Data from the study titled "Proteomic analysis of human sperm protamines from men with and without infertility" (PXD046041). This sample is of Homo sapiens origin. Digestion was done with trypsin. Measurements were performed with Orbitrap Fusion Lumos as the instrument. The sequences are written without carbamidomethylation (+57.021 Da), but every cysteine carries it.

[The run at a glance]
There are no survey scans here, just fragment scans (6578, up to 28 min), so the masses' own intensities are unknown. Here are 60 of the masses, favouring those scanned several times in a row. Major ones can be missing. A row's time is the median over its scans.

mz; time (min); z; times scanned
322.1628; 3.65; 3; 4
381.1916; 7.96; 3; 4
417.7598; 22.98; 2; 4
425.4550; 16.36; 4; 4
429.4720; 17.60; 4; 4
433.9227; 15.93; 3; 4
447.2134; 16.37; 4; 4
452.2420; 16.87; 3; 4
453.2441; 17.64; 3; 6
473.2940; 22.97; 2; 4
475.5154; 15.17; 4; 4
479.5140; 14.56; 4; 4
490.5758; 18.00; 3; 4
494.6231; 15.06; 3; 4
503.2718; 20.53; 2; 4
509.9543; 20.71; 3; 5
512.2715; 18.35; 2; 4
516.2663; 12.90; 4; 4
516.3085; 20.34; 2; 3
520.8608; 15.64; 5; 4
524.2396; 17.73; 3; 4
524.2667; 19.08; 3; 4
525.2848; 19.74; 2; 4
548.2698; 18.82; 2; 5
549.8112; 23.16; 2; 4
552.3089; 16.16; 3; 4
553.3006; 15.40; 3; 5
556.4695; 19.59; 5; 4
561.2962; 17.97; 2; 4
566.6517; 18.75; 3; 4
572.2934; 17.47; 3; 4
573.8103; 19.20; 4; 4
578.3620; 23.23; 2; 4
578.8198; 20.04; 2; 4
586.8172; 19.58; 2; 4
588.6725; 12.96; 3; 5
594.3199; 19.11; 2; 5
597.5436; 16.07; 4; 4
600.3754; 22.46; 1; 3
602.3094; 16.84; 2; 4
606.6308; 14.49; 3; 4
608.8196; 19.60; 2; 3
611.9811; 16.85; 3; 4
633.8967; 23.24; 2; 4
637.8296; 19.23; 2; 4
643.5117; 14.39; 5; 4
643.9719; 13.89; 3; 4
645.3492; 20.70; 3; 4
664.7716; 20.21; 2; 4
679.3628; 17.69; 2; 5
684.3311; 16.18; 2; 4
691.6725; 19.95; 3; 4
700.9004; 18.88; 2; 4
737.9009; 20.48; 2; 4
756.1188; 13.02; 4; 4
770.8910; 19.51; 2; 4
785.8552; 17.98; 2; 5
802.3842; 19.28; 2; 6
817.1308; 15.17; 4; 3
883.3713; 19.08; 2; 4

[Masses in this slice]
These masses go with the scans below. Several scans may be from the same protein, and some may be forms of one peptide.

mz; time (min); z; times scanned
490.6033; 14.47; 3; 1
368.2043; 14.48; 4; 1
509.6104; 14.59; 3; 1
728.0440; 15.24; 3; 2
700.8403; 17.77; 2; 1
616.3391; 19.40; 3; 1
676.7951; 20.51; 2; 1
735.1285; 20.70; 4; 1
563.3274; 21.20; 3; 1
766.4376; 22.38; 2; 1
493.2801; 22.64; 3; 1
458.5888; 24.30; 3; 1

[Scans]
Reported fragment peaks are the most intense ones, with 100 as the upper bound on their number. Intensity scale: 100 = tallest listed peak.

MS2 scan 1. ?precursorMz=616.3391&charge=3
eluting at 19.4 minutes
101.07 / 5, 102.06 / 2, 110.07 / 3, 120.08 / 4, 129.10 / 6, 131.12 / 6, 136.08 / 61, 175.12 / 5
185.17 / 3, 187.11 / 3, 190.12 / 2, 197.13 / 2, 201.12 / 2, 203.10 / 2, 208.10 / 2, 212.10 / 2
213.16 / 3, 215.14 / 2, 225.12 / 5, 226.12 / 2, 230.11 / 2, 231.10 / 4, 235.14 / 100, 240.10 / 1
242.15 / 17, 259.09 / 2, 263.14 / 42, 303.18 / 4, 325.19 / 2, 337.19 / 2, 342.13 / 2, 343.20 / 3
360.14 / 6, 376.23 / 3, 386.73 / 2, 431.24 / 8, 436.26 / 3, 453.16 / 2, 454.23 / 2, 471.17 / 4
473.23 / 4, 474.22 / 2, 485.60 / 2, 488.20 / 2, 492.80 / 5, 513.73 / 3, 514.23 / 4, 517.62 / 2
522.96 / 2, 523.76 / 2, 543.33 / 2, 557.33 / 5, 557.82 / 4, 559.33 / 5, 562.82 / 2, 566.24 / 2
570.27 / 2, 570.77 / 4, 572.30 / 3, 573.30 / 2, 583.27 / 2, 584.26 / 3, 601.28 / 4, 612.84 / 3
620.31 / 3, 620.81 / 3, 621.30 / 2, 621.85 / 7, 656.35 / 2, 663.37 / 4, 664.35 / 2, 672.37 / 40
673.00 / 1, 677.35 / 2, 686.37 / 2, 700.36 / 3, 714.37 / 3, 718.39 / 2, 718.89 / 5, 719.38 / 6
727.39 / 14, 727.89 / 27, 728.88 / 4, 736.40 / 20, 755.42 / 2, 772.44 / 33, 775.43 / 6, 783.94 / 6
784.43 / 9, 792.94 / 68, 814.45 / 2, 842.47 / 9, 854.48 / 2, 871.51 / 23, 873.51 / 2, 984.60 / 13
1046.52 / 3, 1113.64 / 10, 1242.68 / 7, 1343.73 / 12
Rank 1: YVLQTEELVVNKQQR [99%]
From: Semenogelin-2 (SEMG2, Q02383)
Fragment assignments:
* 101.07 = Imm-Q
* 102.06 = Imm-E
* 136.08 = Imm-Y
* 175.12 = y(1)
* 185.17 = internal-VL-CO
* 203.10 = internal-TE-CO
* 212.10 = internal-QT-H2O
* 213.16 = internal-VL
* 230.11 = internal-QT
* 231.10 = internal-TE
* 235.14 = a(2)
* 242.15 = internal-LQ
* 259.09 = internal-EE
* 263.14 = b(2)
* 303.18 = y(2)
* 325.19 = internal-LQT-H2O
* 337.19 = y(5)++
* 342.13 = internal-TEE-H2O
* 343.20 = internal-LQT
* 360.14 = internal-TEE
* 376.23 = b(3)
* 386.73 = y(6)++
* 431.24 = y(3)
* 436.26 = y(7)++
* 473.23 = internal-TEEL
* 488.20 = internal-QTEE
* 492.80 = y(8)++
* 557.33 = y(9)++
* 559.33 = y(4)
* 612.84 = y(10)-H2O++
* 621.85 = y(10)++
* 656.35 = y(5)-NH3
* 663.37 = y(11)-H2O++
* 672.37 = y(11)++
* 727.39 = y(12)-H2O++
* 727.89 = y(12)-NH3++
* 736.40 = y(12)++
* 755.42 = y(6)-NH3
* 772.44 = y(6)
* 783.94 = y(13)-H2O++
* 784.43 = y(13)-NH3++
* 792.94 = y(13)++
* 842.47 = y(14)++
* 854.48 = y(7)-NH3
* 871.51 = y(7)
* 984.60 = y(8)
* 1113.64 = y(9)
* 1242.68 = y(10)
* 1343.73 = y(11)

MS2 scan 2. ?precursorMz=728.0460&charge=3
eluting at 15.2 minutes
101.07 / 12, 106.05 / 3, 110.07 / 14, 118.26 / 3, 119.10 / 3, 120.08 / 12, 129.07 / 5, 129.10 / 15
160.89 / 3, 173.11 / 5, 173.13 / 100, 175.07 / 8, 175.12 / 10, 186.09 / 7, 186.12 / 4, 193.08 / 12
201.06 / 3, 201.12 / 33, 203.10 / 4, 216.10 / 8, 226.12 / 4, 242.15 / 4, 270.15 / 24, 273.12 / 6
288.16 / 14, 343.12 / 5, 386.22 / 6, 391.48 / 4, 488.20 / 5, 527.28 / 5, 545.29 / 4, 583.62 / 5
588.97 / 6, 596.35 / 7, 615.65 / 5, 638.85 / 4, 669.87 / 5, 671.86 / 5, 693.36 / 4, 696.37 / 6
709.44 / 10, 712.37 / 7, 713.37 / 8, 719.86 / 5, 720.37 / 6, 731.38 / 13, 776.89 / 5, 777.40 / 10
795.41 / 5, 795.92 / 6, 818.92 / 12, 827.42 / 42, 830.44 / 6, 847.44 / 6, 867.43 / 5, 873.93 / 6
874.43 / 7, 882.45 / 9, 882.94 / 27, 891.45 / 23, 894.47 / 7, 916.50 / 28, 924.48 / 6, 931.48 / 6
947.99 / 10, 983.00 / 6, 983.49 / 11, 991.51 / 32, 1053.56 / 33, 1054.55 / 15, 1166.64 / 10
Rank 1: SISIQTEEQIHGKSQNQVR [99%]
From: Semenogelin-2 (SEMG2, Q02383)
Fragment assignments:
* 101.07 = Imm-Q
* 110.07 = Imm-H
* 173.13 = a(2)
* 175.12 = y(1)
* 186.12 = internal-GK
* 201.12 = b(2)
* 216.10 = internal-SQ
* 242.15 = internal-IQ
* 270.15 = b(3)-H2O
* 288.16 = b(3)
* 488.20 = internal-QTEE
* 527.28 = y(9)++
* 638.85 = y(11)-H2O++
* 712.37 = y(12)++
* 713.37 = y(6)-H2O
* 731.38 = y(6)
* 776.89 = y(13)++
* 827.42 = y(14)++
* 882.94 = y(15)-NH3++
* 891.45 = y(15)++
* 916.50 = y(8)
* 947.99 = y(16)++
* 983.00 = y(17)-NH3++
* 991.51 = y(17)++
* 1053.56 = y(9)
* 1166.64 = y(10)

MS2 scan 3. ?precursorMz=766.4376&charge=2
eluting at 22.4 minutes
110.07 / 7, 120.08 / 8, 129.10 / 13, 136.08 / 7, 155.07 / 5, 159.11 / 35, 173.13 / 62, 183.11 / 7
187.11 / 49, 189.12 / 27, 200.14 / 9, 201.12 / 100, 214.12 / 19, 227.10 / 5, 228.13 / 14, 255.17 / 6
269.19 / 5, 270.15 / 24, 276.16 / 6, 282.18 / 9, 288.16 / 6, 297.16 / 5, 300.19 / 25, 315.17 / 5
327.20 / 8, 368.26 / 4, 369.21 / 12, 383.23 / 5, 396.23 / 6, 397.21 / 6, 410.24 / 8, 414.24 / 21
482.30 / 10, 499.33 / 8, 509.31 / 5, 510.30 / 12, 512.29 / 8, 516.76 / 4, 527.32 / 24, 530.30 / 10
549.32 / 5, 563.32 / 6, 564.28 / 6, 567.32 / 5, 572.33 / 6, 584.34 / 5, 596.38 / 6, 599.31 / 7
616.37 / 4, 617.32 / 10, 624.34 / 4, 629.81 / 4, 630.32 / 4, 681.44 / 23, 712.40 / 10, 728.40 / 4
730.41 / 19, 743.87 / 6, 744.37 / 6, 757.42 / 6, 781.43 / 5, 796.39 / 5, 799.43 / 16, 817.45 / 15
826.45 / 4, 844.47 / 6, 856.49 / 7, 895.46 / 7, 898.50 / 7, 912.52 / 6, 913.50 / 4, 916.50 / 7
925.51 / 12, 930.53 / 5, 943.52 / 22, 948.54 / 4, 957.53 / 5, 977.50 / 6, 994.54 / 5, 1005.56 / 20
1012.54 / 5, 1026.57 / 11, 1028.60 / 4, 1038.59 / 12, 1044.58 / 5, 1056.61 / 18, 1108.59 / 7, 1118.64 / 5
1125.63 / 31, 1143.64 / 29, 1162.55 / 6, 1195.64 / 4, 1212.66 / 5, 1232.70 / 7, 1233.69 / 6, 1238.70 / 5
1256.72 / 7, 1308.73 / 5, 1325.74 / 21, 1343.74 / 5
Rank 1: SLVNLGGSKSISISVA [99%]
From: Keratin, type II cytoskeletal 1 (KRT1, P04264) (or a close relative), a common contaminant
Fragment assignments:
* 159.11 = internal-SV-CO
* 173.13 = a(2)
* 183.11 = b(2)-H2O
* 187.11 = internal-SV
* 189.12 = y(2)
* 200.14 = internal-NL-CO
* 201.12 = b(2)
* 214.12 = internal-VN
* 228.13 = internal-NL
* 270.15 = internal-SIS-H2O
* 276.16 = y(3)
* 282.18 = b(3)-H2O
* 288.16 = internal-SIS
* 300.19 = b(3)
* 315.17 = internal-LGGS
* 327.20 = internal-LVN
* 396.23 = b(4)-H2O
* 397.21 = b(4)-NH3
* 414.24 = b(4)
* 499.33 = a(5)
* 509.31 = b(5)-H2O
* 510.30 = b(5)-NH3
* 527.32 = b(5)
* 563.32 = b(12)-H2O++
* 567.32 = b(6)-NH3
* 572.33 = b(12)++
* 584.34 = b(6)
* 624.34 = b(7)-NH3
* 728.40 = b(8)
* 856.49 = b(9)
* 925.51 = b(10)-H2O
* 930.53 = y(10)-H2O
* 943.52 = b(10)
* 948.54 = y(10)
* 1005.56 = y(11)
* 1038.59 = b(11)-H2O
* 1056.61 = b(11)
* 1118.64 = y(12)
* 1125.63 = b(12)-H2O
* 1143.64 = b(12)
* 1256.72 = b(13)
* 1325.74 = b(14)-H2O

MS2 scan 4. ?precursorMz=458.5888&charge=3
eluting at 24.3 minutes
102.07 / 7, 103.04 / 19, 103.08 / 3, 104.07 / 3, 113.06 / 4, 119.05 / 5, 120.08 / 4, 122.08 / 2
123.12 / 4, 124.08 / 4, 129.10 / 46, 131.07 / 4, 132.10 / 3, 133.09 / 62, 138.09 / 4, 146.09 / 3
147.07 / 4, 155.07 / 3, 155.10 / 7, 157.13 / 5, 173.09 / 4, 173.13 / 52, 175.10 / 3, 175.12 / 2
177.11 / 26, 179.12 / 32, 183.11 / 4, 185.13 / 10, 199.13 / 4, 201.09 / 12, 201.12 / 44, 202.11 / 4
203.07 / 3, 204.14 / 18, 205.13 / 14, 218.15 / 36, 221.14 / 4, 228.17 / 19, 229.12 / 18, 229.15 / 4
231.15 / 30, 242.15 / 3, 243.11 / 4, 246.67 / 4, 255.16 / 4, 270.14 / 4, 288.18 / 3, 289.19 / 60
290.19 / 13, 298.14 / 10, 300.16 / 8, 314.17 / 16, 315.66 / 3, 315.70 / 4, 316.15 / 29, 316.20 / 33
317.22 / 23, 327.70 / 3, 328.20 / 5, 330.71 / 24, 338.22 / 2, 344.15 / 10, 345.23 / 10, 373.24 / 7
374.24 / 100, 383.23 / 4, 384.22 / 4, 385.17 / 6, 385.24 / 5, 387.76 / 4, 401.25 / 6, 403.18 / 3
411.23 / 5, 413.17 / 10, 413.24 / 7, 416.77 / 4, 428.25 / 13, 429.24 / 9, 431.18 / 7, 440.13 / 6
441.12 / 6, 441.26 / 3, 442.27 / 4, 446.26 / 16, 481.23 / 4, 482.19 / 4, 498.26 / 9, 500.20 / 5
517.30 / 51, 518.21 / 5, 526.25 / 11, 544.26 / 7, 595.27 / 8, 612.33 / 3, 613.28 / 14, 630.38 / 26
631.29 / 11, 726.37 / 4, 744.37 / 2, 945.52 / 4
Rank 1: SLDLDSIIAEVKA [99%]
From: Keratin, type II cytoskeletal 1 (KRT1, P04264) (or a close relative), a common contaminant
Fragment assignments:
* 173.13 = a(2)
* 183.11 = b(2)-H2O
* 201.12 = b(2)
* 218.15 = y(2)
* 298.14 = b(3)-H2O
* 300.16 = internal-AEV
* 314.17 = internal-IAE
* 315.70 = y(6)++
* 316.15 = b(3)
* 317.22 = y(3)
* 344.15 = internal-DLD
* 385.24 = internal-SIIA
* 411.23 = b(4)-H2O
* 413.24 = internal-IAEV
* 428.25 = y(4)-H2O
* 429.24 = b(4)
* 446.26 = y(4)
* 517.30 = y(5)
* 526.25 = b(5)-H2O
* 544.26 = b(5)
* 613.28 = b(6)-H2O
* 630.38 = y(6)
* 631.29 = b(6)
* 726.37 = b(7)-H2O
* 744.37 = b(7)
* 945.52 = y(9)

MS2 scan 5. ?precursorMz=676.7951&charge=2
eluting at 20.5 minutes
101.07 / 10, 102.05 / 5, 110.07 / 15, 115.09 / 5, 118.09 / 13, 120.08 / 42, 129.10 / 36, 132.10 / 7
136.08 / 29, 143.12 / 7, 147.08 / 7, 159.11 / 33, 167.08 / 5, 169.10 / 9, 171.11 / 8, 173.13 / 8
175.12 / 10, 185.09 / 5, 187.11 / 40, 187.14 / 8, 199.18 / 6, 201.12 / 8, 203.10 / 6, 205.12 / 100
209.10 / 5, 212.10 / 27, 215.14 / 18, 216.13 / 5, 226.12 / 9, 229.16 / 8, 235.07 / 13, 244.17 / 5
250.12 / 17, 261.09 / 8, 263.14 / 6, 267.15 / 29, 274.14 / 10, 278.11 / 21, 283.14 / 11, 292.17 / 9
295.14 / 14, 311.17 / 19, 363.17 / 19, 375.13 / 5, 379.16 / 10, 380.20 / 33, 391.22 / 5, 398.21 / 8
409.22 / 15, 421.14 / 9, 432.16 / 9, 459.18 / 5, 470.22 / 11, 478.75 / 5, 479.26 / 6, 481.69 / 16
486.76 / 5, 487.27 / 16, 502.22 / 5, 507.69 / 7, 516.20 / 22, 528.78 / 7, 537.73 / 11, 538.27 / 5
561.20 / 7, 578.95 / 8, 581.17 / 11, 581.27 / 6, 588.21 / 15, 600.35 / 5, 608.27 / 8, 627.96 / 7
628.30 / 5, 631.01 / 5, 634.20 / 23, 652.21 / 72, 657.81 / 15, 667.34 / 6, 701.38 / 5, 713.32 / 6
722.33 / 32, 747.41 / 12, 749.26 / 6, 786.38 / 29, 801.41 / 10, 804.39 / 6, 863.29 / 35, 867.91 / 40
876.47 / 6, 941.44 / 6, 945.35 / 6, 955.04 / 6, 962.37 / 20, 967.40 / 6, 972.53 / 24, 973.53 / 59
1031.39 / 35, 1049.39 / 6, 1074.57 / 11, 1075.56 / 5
Rank 1: M(+15.99)SGECAPNVSVSV [99%]
From: Keratin, type II cytoskeletal 1 (KRT1, P04264) (or a close relative), a common contaminant
Fragment assignments:
* 102.05 = Imm-E
* 118.09 = y(1)
* 187.11 = y(2)-H2O
* 205.12 = y(2)
* 235.07 = b(2)
* 274.14 = internal-SVS
* 283.14 = internal-APN
* 391.22 = y(4)
* 421.14 = b(4)
* 581.17 = b(5)
* 634.20 = b(6)-H2O
* 652.21 = b(6)
* 701.38 = y(7)
* 749.26 = b(7)
* 863.29 = b(8)
* 945.35 = b(9)-NH3
* 962.37 = b(9)
* 1031.39 = b(10)-H2O
* 1049.39 = b(10)

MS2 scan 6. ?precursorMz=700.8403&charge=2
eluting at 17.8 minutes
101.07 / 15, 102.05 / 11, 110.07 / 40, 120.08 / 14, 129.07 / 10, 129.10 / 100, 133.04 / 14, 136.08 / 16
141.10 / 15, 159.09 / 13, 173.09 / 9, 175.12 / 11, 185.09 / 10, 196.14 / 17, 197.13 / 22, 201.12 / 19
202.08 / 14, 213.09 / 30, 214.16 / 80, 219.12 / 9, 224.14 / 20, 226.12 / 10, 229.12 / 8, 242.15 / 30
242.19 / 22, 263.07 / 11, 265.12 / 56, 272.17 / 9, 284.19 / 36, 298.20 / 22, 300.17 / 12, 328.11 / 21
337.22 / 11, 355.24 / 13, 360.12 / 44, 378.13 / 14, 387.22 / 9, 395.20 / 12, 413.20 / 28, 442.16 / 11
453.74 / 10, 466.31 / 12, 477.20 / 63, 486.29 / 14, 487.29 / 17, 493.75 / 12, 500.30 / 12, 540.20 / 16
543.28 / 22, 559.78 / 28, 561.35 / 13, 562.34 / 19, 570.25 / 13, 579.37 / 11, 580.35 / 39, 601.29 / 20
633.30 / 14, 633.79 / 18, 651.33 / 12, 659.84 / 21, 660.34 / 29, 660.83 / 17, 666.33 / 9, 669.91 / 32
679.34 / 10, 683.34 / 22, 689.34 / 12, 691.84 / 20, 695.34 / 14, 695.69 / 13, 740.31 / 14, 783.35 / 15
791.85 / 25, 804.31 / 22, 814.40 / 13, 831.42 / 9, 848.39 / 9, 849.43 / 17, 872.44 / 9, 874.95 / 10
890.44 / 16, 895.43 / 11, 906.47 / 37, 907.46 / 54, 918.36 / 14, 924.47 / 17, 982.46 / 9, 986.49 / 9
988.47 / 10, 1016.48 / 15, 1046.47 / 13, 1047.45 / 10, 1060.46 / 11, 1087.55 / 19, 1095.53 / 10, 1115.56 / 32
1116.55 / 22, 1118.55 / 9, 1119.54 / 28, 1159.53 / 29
Rank 1: QILKNPDDPDM(+15.99)V [99%]
From: Filaggrin (FLG, P20930), a common contaminant
Fragment assignments:
* 101.07 = a(1)
* 201.12 = y(2)-CH4SO
* 214.16 = a(2)
* 224.14 = b(2)-H2O
* 242.15 = b(2)
* 265.12 = y(2)
* 328.11 = internal-PDD
* 337.22 = b(3)-H2O
* 355.24 = b(3)
* 360.12 = internal-PDM(+15.99)
* 413.20 = y(4)-CH4SO
* 442.16 = internal-NPDD
* 453.74 = b(8)-H2O++
* 466.31 = b(4)-NH3
* 477.20 = y(4)
* 540.20 = internal-PDDPD
* 559.78 = b(10)-H2O++
* 579.37 = b(5)-H2O
* 580.35 = b(5)-NH3
* 633.30 = b(11)-H2O++
* 633.79 = b(11)-NH3++
* 691.84 = parent-H2O++
* 740.31 = y(7)-CH4SO
* 804.31 = y(7)
* 906.47 = b(8)-H2O
* 907.46 = b(8)-NH3
* 918.36 = y(8)
* 924.47 = b(8)
* 1095.53 = y(10)-CH4SO
* 1118.55 = b(10)-H2O
* 1119.54 = b(10)-NH3
* 1159.53 = y(10)

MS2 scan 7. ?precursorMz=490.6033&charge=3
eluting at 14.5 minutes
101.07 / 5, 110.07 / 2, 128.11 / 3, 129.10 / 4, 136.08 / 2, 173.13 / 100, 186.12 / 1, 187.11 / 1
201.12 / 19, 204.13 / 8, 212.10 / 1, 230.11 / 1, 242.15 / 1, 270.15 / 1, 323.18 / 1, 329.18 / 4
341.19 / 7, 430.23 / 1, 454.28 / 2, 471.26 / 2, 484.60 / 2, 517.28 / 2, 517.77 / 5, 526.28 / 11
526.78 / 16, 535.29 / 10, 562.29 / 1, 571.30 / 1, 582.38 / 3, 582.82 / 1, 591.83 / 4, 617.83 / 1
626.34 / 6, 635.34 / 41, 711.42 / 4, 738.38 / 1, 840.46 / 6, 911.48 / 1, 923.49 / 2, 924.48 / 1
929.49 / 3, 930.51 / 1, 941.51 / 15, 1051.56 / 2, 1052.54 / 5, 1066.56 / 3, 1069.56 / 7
Rank 1: SISIQTEEKIHGK [99%]
From: Semenogelin-2 (SEMG2, Q02383)
Fragment assignments:
* 101.07 = Imm-Q
* 110.07 = Imm-H
* 129.10 = y(1)-H2O
* 173.13 = a(2)
* 186.12 = y(2)-H2O
* 187.11 = y(2)-NH3
* 201.12 = b(2)
* 204.13 = y(2)
* 212.10 = internal-QT-H2O
* 230.11 = internal-QT
* 242.15 = internal-IQ
* 270.15 = b(3)-H2O
* 323.18 = y(3)-H2O
* 329.18 = internal-SIQ
* 341.19 = y(3)
* 430.23 = internal-SIQT
* 454.28 = y(4)
* 471.26 = y(8)++
* 484.60 = parent-H2O+++
* 526.28 = y(9)-H2O++
* 526.78 = y(9)-NH3++
* 535.29 = y(9)++
* 582.38 = y(5)
* 582.82 = y(10)-H2O++
* 591.83 = y(10)++
* 626.34 = y(11)-H2O++
* 635.34 = y(11)++
* 711.42 = y(6)
* 840.46 = y(7)
* 923.49 = y(8)-H2O
* 924.48 = y(8)-NH3
* 941.51 = y(8)
* 1051.56 = y(9)-H2O
* 1052.54 = y(9)-NH3
* 1069.56 = y(9)

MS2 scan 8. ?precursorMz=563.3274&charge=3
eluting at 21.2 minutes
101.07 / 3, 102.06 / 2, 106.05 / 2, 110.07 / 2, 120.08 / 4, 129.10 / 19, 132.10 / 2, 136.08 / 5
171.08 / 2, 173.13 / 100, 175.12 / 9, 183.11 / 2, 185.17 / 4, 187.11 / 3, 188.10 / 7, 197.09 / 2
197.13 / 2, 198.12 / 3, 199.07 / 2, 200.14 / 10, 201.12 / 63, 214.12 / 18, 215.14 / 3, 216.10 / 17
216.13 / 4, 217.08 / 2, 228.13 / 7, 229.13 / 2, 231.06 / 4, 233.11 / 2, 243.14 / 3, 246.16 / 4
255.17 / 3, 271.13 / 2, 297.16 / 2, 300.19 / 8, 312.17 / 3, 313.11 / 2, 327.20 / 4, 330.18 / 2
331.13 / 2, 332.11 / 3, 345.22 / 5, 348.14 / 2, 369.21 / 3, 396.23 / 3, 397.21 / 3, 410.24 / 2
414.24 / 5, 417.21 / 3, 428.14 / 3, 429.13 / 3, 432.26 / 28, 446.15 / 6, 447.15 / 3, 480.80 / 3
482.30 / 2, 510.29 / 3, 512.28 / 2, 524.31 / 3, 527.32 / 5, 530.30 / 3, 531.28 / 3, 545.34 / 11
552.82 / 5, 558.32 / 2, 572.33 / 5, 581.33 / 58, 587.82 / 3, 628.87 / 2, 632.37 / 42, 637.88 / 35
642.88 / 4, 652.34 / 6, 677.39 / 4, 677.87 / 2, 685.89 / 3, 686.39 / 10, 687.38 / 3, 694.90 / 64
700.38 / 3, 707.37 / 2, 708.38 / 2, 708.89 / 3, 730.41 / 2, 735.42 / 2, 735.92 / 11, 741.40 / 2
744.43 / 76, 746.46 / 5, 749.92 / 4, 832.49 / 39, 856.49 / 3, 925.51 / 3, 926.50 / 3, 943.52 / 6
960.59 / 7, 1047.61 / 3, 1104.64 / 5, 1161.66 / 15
Against scan 3, the neutral mass is about 156.10 Da heavier. The peaks in common include that scan's b(2), b(3), b(4), b(5), b(9), b(10) and b(12)++. Shifted by that mass: that scan's y(2) to 345.22 (y(3) here), y(3) to 432.26 (y(4) here), y(10) to 1104.64 (y(11) here), y(11) to 1161.66 (y(12) here).
Rank 1: SLVNLGGSKSISISVAR [99%]
From: Keratin, type II cytoskeletal 1 (KRT1, P04264) (or a close relative), a common contaminant
Fragment assignments:
* 173.13 = a(2)
* 175.12 = y(1)
* 183.11 = b(2)-H2O
* 187.11 = internal-SV
* 198.12 = internal-SK-H2O
* 200.14 = internal-NL-CO
* 201.12 = b(2)
* 214.12 = internal-VN
* 216.13 = internal-SK
* 228.13 = internal-NL
* 229.13 = y(2)-NH3
* 246.16 = y(2)
* 300.19 = b(3)
* 327.20 = internal-LVN
* 330.18 = internal-GGSK
* 345.22 = y(3)
* 396.23 = b(4)-H2O
* 397.21 = b(4)-NH3
* 414.24 = b(4)
* 432.26 = y(4)
* 480.80 = y(9)++
* 510.29 = b(5)-NH3
* 524.31 = y(10)++
* 527.32 = b(5)
* 545.34 = y(5)
* 552.82 = y(11)++
* 572.33 = b(12)++
* 581.33 = y(12)++
* 628.87 = b(13)++
* 632.37 = y(6)
* 637.88 = y(13)++
* 685.89 = y(14)-H2O++
* 686.39 = y(14)-NH3++
* 694.90 = y(14)++
* 735.42 = y(15)-H2O++
* 735.92 = y(15)-NH3++
* 744.43 = y(15)++
* 832.49 = y(8)
* 856.49 = b(9)
* 925.51 = b(10)-H2O
* 926.50 = b(10)-NH3
* 943.52 = b(10)
* 960.59 = y(9)
* 1047.61 = y(10)
* 1104.64 = y(11)
* 1161.66 = y(12)

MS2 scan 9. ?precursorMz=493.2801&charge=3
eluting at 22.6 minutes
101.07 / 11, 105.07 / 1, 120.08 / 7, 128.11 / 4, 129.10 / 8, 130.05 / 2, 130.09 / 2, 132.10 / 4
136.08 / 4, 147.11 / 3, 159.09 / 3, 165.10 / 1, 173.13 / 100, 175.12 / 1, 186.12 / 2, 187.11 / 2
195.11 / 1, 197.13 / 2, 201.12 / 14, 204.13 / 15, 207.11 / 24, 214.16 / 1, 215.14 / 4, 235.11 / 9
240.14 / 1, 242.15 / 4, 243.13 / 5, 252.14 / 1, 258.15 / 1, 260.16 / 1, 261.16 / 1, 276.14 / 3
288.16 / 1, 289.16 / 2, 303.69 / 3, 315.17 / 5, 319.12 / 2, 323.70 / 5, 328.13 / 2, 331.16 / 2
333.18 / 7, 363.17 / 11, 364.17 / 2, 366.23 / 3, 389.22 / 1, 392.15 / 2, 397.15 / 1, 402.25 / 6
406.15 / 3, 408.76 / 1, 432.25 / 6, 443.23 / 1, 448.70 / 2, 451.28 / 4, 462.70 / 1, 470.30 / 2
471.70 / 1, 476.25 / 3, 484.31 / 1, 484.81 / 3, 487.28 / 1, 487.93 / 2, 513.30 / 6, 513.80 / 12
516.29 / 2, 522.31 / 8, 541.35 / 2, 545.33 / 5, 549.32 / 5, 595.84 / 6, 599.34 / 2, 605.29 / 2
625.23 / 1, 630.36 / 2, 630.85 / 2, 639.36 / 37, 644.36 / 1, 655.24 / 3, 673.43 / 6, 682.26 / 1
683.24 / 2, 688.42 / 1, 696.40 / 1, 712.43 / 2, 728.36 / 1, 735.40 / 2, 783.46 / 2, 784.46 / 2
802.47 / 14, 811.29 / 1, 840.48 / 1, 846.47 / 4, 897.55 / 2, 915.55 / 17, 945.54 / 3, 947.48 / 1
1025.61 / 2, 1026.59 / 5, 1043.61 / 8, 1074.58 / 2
Rank 1: SISFQIEKLVEGK [99%]
From: Semenogelin-2 (SEMG2, Q02383)
Fragment assignments:
* 101.07 = Imm-Q
* 120.08 = Imm-F
* 129.10 = y(1)-H2O
* 130.09 = y(1)-NH3
* 147.11 = y(1)
* 173.13 = a(2)
* 186.12 = y(2)-H2O
* 187.11 = y(2)-NH3
* 201.12 = b(2)
* 204.13 = y(2)
* 207.11 = internal-SF-CO
* 214.16 = internal-QI-CO
* 215.14 = internal-IE-CO
* 235.11 = internal-SF
* 240.14 = internal-EK-H2O
* 242.15 = internal-QI
* 243.13 = internal-IE
* 258.15 = internal-EK
* 260.16 = a(3)
* 276.14 = internal-FQ
* 288.16 = b(3)
* 315.17 = y(3)-H2O
* 333.18 = y(3)
* 363.17 = internal-SFQ
* 389.22 = internal-FQI
* 432.25 = y(4)
* 476.25 = internal-ISFQ
* 487.28 = parent-H2O+++
* 513.30 = y(9)-H2O++
* 513.80 = y(9)-NH3++
* 522.31 = y(9)++
* 545.33 = y(5)
* 595.84 = y(10)++
* 630.85 = y(11)-NH3++
* 639.36 = y(11)++
* 673.43 = y(6)
* 784.46 = y(7)-H2O
* 802.47 = y(7)
* 897.55 = y(8)-H2O
* 915.55 = y(8)
* 1025.61 = y(9)-H2O
* 1026.59 = y(9)-NH3
* 1043.61 = y(9)

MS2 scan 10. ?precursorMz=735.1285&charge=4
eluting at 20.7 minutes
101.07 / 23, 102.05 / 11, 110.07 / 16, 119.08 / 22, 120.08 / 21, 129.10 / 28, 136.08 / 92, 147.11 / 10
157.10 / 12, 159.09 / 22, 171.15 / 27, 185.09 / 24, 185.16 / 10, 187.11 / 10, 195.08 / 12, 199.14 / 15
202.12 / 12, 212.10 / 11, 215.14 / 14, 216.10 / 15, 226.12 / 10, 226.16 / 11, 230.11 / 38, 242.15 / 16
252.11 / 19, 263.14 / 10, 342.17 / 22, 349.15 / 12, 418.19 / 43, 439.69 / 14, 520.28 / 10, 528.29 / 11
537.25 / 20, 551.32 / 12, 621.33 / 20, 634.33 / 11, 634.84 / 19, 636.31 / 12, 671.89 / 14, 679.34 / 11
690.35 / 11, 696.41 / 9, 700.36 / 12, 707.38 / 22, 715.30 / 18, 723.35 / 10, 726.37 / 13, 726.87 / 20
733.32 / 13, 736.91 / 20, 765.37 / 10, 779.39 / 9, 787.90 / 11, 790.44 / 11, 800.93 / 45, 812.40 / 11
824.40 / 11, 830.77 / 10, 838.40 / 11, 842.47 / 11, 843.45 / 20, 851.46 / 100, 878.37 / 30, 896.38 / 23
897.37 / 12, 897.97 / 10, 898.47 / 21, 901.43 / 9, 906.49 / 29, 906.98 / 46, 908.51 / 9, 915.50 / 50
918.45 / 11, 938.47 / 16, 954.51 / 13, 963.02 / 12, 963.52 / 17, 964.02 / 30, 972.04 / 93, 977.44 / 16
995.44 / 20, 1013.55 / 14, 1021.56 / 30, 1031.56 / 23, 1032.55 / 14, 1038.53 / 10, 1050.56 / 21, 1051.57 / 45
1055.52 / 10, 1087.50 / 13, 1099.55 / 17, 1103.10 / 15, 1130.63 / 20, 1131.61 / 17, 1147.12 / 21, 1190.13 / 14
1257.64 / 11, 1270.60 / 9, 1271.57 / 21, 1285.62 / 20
Rank 1: TQGGSQSSYVLQTEELVVNKQQRETK [90%]
From: Semenogelin-2 (SEMG2, Q02383)
Fragment assignments:
* 101.07 = Imm-Q
* 102.05 = Imm-E
* 129.10 = y(1)-H2O
* 136.08 = Imm-Y
* 147.11 = y(1)
* 171.15 = internal-VV-CO
* 199.14 = internal-VV
* 202.12 = a(2)
* 212.10 = b(2)-H2O
* 216.10 = internal-SQ
* 230.11 = b(2)
* 242.15 = internal-LQ
* 263.14 = internal-YV
* 671.89 = y(11)++
* 715.30 = b(8)-H2O
* 733.32 = b(8)
* 800.93 = y(13)++
* 842.47 = y(14)-H2O++
* 851.46 = y(14)++
* 878.37 = b(9)-H2O
* 896.38 = b(9)
* 906.49 = y(15)-H2O++
* 906.98 = y(15)-NH3++
* 915.50 = y(15)++
* 963.02 = y(16)-H2O++
* 963.52 = y(16)-NH3++
* 964.02 = y(16)-NH3++ iso1
* 972.04 = y(16)++
* 977.44 = b(10)-H2O
* 995.44 = b(10)
* 1013.55 = y(8)-H2O
* 1021.56 = y(17)++
* 1031.56 = y(8)
* 1103.10 = y(18)++
* 1130.63 = y(9)
* 1190.13 = y(20)++

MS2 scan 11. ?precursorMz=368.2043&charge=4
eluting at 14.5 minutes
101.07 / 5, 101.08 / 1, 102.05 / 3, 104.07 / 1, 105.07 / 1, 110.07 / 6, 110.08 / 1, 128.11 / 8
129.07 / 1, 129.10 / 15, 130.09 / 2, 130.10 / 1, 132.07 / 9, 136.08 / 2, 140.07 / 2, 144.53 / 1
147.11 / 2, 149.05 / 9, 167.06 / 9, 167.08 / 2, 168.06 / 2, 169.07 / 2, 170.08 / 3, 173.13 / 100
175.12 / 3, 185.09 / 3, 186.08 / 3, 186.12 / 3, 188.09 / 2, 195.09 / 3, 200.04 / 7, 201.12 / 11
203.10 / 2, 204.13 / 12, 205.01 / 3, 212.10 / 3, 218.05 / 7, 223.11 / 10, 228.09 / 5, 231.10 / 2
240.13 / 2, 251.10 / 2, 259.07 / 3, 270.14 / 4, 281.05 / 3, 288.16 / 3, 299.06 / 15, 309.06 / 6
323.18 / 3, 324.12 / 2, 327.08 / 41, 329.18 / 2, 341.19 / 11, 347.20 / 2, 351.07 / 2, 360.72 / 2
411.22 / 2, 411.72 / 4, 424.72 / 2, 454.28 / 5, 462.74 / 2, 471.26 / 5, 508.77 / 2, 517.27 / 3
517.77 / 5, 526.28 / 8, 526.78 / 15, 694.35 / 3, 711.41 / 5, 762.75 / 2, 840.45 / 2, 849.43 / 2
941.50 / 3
The same neutral mass as scan 7, in a different charge state and at about the same time. Recurring here: scan 7's b(2), y(2), y(3), y(4), y(6), y(7), y(8) and y(8)++.
Rank 1: SISIQTEEKIHGK [99%]
From: Semenogelin-2 (SEMG2, Q02383)
Fragment assignments:
* 101.07 = Imm-Q
* 102.05 = Imm-E
* 110.07 = Imm-H
* 129.10 = y(1)-H2O
* 130.09 = y(1)-NH3
* 147.11 = y(1)
* 173.13 = a(2)
* 186.12 = y(2)-H2O
* 195.09 = internal-HG
* 201.12 = b(2)
* 203.10 = internal-TE-CO
* 204.13 = y(2)
* 231.10 = internal-TE
* 270.14 = b(3)-H2O
* 288.16 = b(3)
* 323.18 = y(3)-H2O
* 329.18 = internal-SIQ
* 341.19 = y(3)
* 347.20 = y(6)-H2O++
* 411.72 = y(7)-H2O++
* 454.28 = y(4)
* 462.74 = y(8)-NH3++
* 471.26 = y(8)++
* 508.77 = b(9)++
* 526.28 = y(9)-H2O++
* 526.78 = y(9)-NH3++
* 711.41 = y(6)
* 840.45 = y(7)
* 941.50 = y(8)

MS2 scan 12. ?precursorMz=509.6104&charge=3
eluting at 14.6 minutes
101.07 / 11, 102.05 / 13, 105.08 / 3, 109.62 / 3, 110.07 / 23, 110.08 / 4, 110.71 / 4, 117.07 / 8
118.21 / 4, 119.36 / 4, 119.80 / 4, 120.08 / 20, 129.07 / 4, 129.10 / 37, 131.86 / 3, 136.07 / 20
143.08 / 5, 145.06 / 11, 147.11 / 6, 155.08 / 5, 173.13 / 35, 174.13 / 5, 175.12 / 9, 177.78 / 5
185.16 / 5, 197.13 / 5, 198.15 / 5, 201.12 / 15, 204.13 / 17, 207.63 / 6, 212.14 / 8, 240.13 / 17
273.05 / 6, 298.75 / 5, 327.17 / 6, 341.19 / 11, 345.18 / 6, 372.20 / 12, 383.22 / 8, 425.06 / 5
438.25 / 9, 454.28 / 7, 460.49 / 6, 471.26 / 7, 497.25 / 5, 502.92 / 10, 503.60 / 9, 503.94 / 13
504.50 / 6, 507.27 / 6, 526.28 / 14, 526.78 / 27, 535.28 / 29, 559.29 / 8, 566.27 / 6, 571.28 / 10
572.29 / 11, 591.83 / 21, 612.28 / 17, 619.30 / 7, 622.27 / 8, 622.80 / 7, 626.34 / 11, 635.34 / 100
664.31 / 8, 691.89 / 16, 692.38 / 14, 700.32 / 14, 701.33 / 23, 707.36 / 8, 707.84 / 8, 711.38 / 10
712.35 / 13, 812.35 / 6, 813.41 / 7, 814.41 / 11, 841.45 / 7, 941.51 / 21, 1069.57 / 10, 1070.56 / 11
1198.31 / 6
Relative to scan 11, the neutral mass is about 57.02 Da heavier. Recurring here: that scan's y(1), y(2), y(3), y(4), y(8) and y(8)++. Shifted by that mass: that scan's b(3) to 345.18 (b(4) here).
Rank 1: GSISIQTEEKIHGK [99%]
From: Semenogelin-2 (SEMG2, Q02383)
Fragment assignments:
* 101.07 = Imm-Q
* 102.05 = Imm-E
* 110.07 = Imm-H
* 117.07 = a(2)
* 129.10 = y(1)-H2O
* 145.06 = b(2)
* 147.11 = y(1)
* 173.13 = internal-SI-CO
* 201.12 = internal-SI
* 204.13 = y(2)
* 240.13 = b(3)-H2O
* 327.17 = b(4)-H2O
* 341.19 = y(3)
* 345.18 = b(4)
* 454.28 = y(4)
* 471.26 = y(8)++
* 503.60 = parent-H2O+++
* 503.94 = parent-NH3+++
* 526.28 = y(9)-H2O++
* 526.78 = y(9)-NH3++
* 535.28 = y(9)++
* 591.83 = y(10)++
* 626.34 = y(11)-H2O++
* 635.34 = y(11)++
* 691.89 = y(12)++
* 941.51 = y(8)
* 1069.57 = y(9)
* 1070.56 = y(9) iso1

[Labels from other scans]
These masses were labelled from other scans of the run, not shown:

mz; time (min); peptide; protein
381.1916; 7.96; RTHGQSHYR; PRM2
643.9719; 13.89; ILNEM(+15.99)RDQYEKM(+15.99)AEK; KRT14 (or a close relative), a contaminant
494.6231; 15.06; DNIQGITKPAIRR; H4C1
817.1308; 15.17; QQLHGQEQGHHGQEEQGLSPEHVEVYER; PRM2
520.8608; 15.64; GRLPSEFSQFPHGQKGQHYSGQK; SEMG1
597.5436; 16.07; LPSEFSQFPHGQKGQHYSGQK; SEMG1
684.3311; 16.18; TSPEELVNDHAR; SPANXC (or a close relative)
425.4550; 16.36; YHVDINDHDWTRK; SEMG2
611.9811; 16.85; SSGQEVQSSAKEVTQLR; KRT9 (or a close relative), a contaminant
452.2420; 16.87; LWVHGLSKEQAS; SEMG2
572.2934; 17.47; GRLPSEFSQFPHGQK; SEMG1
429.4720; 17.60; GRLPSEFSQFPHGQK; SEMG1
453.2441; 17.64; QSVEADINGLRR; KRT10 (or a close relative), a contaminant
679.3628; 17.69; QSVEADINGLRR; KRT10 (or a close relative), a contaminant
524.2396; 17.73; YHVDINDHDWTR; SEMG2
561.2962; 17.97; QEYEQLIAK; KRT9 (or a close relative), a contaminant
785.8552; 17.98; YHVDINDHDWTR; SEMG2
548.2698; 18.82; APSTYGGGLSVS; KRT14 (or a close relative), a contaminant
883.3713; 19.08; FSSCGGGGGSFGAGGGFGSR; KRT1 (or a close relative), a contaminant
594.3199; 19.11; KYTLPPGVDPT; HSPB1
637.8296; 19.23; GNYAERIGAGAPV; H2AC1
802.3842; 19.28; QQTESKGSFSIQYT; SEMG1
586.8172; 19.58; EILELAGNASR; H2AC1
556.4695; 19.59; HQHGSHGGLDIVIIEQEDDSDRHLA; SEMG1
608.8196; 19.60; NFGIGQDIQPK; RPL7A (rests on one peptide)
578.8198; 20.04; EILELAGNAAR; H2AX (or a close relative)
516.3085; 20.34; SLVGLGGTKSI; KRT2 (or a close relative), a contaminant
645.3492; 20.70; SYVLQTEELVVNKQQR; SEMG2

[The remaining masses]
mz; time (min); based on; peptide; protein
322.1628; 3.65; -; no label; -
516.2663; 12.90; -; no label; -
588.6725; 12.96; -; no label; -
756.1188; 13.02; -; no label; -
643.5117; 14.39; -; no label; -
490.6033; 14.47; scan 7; SISIQTEEKIHGK; SEMG2
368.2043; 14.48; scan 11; SISIQTEEKIHGK; SEMG2
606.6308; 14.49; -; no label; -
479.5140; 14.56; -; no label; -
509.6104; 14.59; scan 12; GSISIQTEEKIHGK; SEMG2
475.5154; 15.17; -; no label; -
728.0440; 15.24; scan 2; SISIQTEEQIHGKSQNQVR; SEMG2
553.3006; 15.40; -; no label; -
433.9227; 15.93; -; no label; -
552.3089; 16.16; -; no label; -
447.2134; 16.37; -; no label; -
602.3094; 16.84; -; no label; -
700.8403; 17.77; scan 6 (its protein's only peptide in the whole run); QILKNPDDPDM(+15.99)V; FLG, a contaminant (rests on one peptide)
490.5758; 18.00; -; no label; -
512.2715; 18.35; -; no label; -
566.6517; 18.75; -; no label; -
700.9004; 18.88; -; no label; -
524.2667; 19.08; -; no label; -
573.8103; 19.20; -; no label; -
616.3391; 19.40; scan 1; YVLQTEELVVNKQQR; SEMG2
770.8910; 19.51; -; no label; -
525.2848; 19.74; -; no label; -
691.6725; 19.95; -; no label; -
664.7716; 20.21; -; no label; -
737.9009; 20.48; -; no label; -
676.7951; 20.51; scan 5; M(+15.99)SGECAPNVSVSV; KRT1 (or a close relative), a contaminant
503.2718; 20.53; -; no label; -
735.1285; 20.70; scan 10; TQGGSQSSYVLQTEELVVNKQQRETK; SEMG2
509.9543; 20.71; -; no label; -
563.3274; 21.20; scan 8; SLVNLGGSKSISISVAR; KRT1 (or a close relative), a contaminant
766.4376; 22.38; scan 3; SLVNLGGSKSISISVA; KRT1 (or a close relative), a contaminant
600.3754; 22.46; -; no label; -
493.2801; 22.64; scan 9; SISFQIEKLVEGK; SEMG2
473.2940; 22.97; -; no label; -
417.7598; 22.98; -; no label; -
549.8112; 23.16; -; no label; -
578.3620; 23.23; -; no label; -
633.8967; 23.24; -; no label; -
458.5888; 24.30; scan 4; SLDLDSIIAEVKA; KRT1 (or a close relative), a contaminant

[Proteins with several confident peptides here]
- Scans 1, 2, 7, 9, 10, 11 and 12: 6 peptides of Semenogelin-2 (SEMG2, Q02383). These scans cover residues 186-211, 312-325, 373-391 and 493-505 of its 582 residues.
- Scans 3, 4, 5 and 8: 4 peptides of Keratin, type II cytoskeletal 1 (KRT1, P04264), a common contaminant. These scans cover residues 66-82, 344-356 and 493-505 of its 644 residues.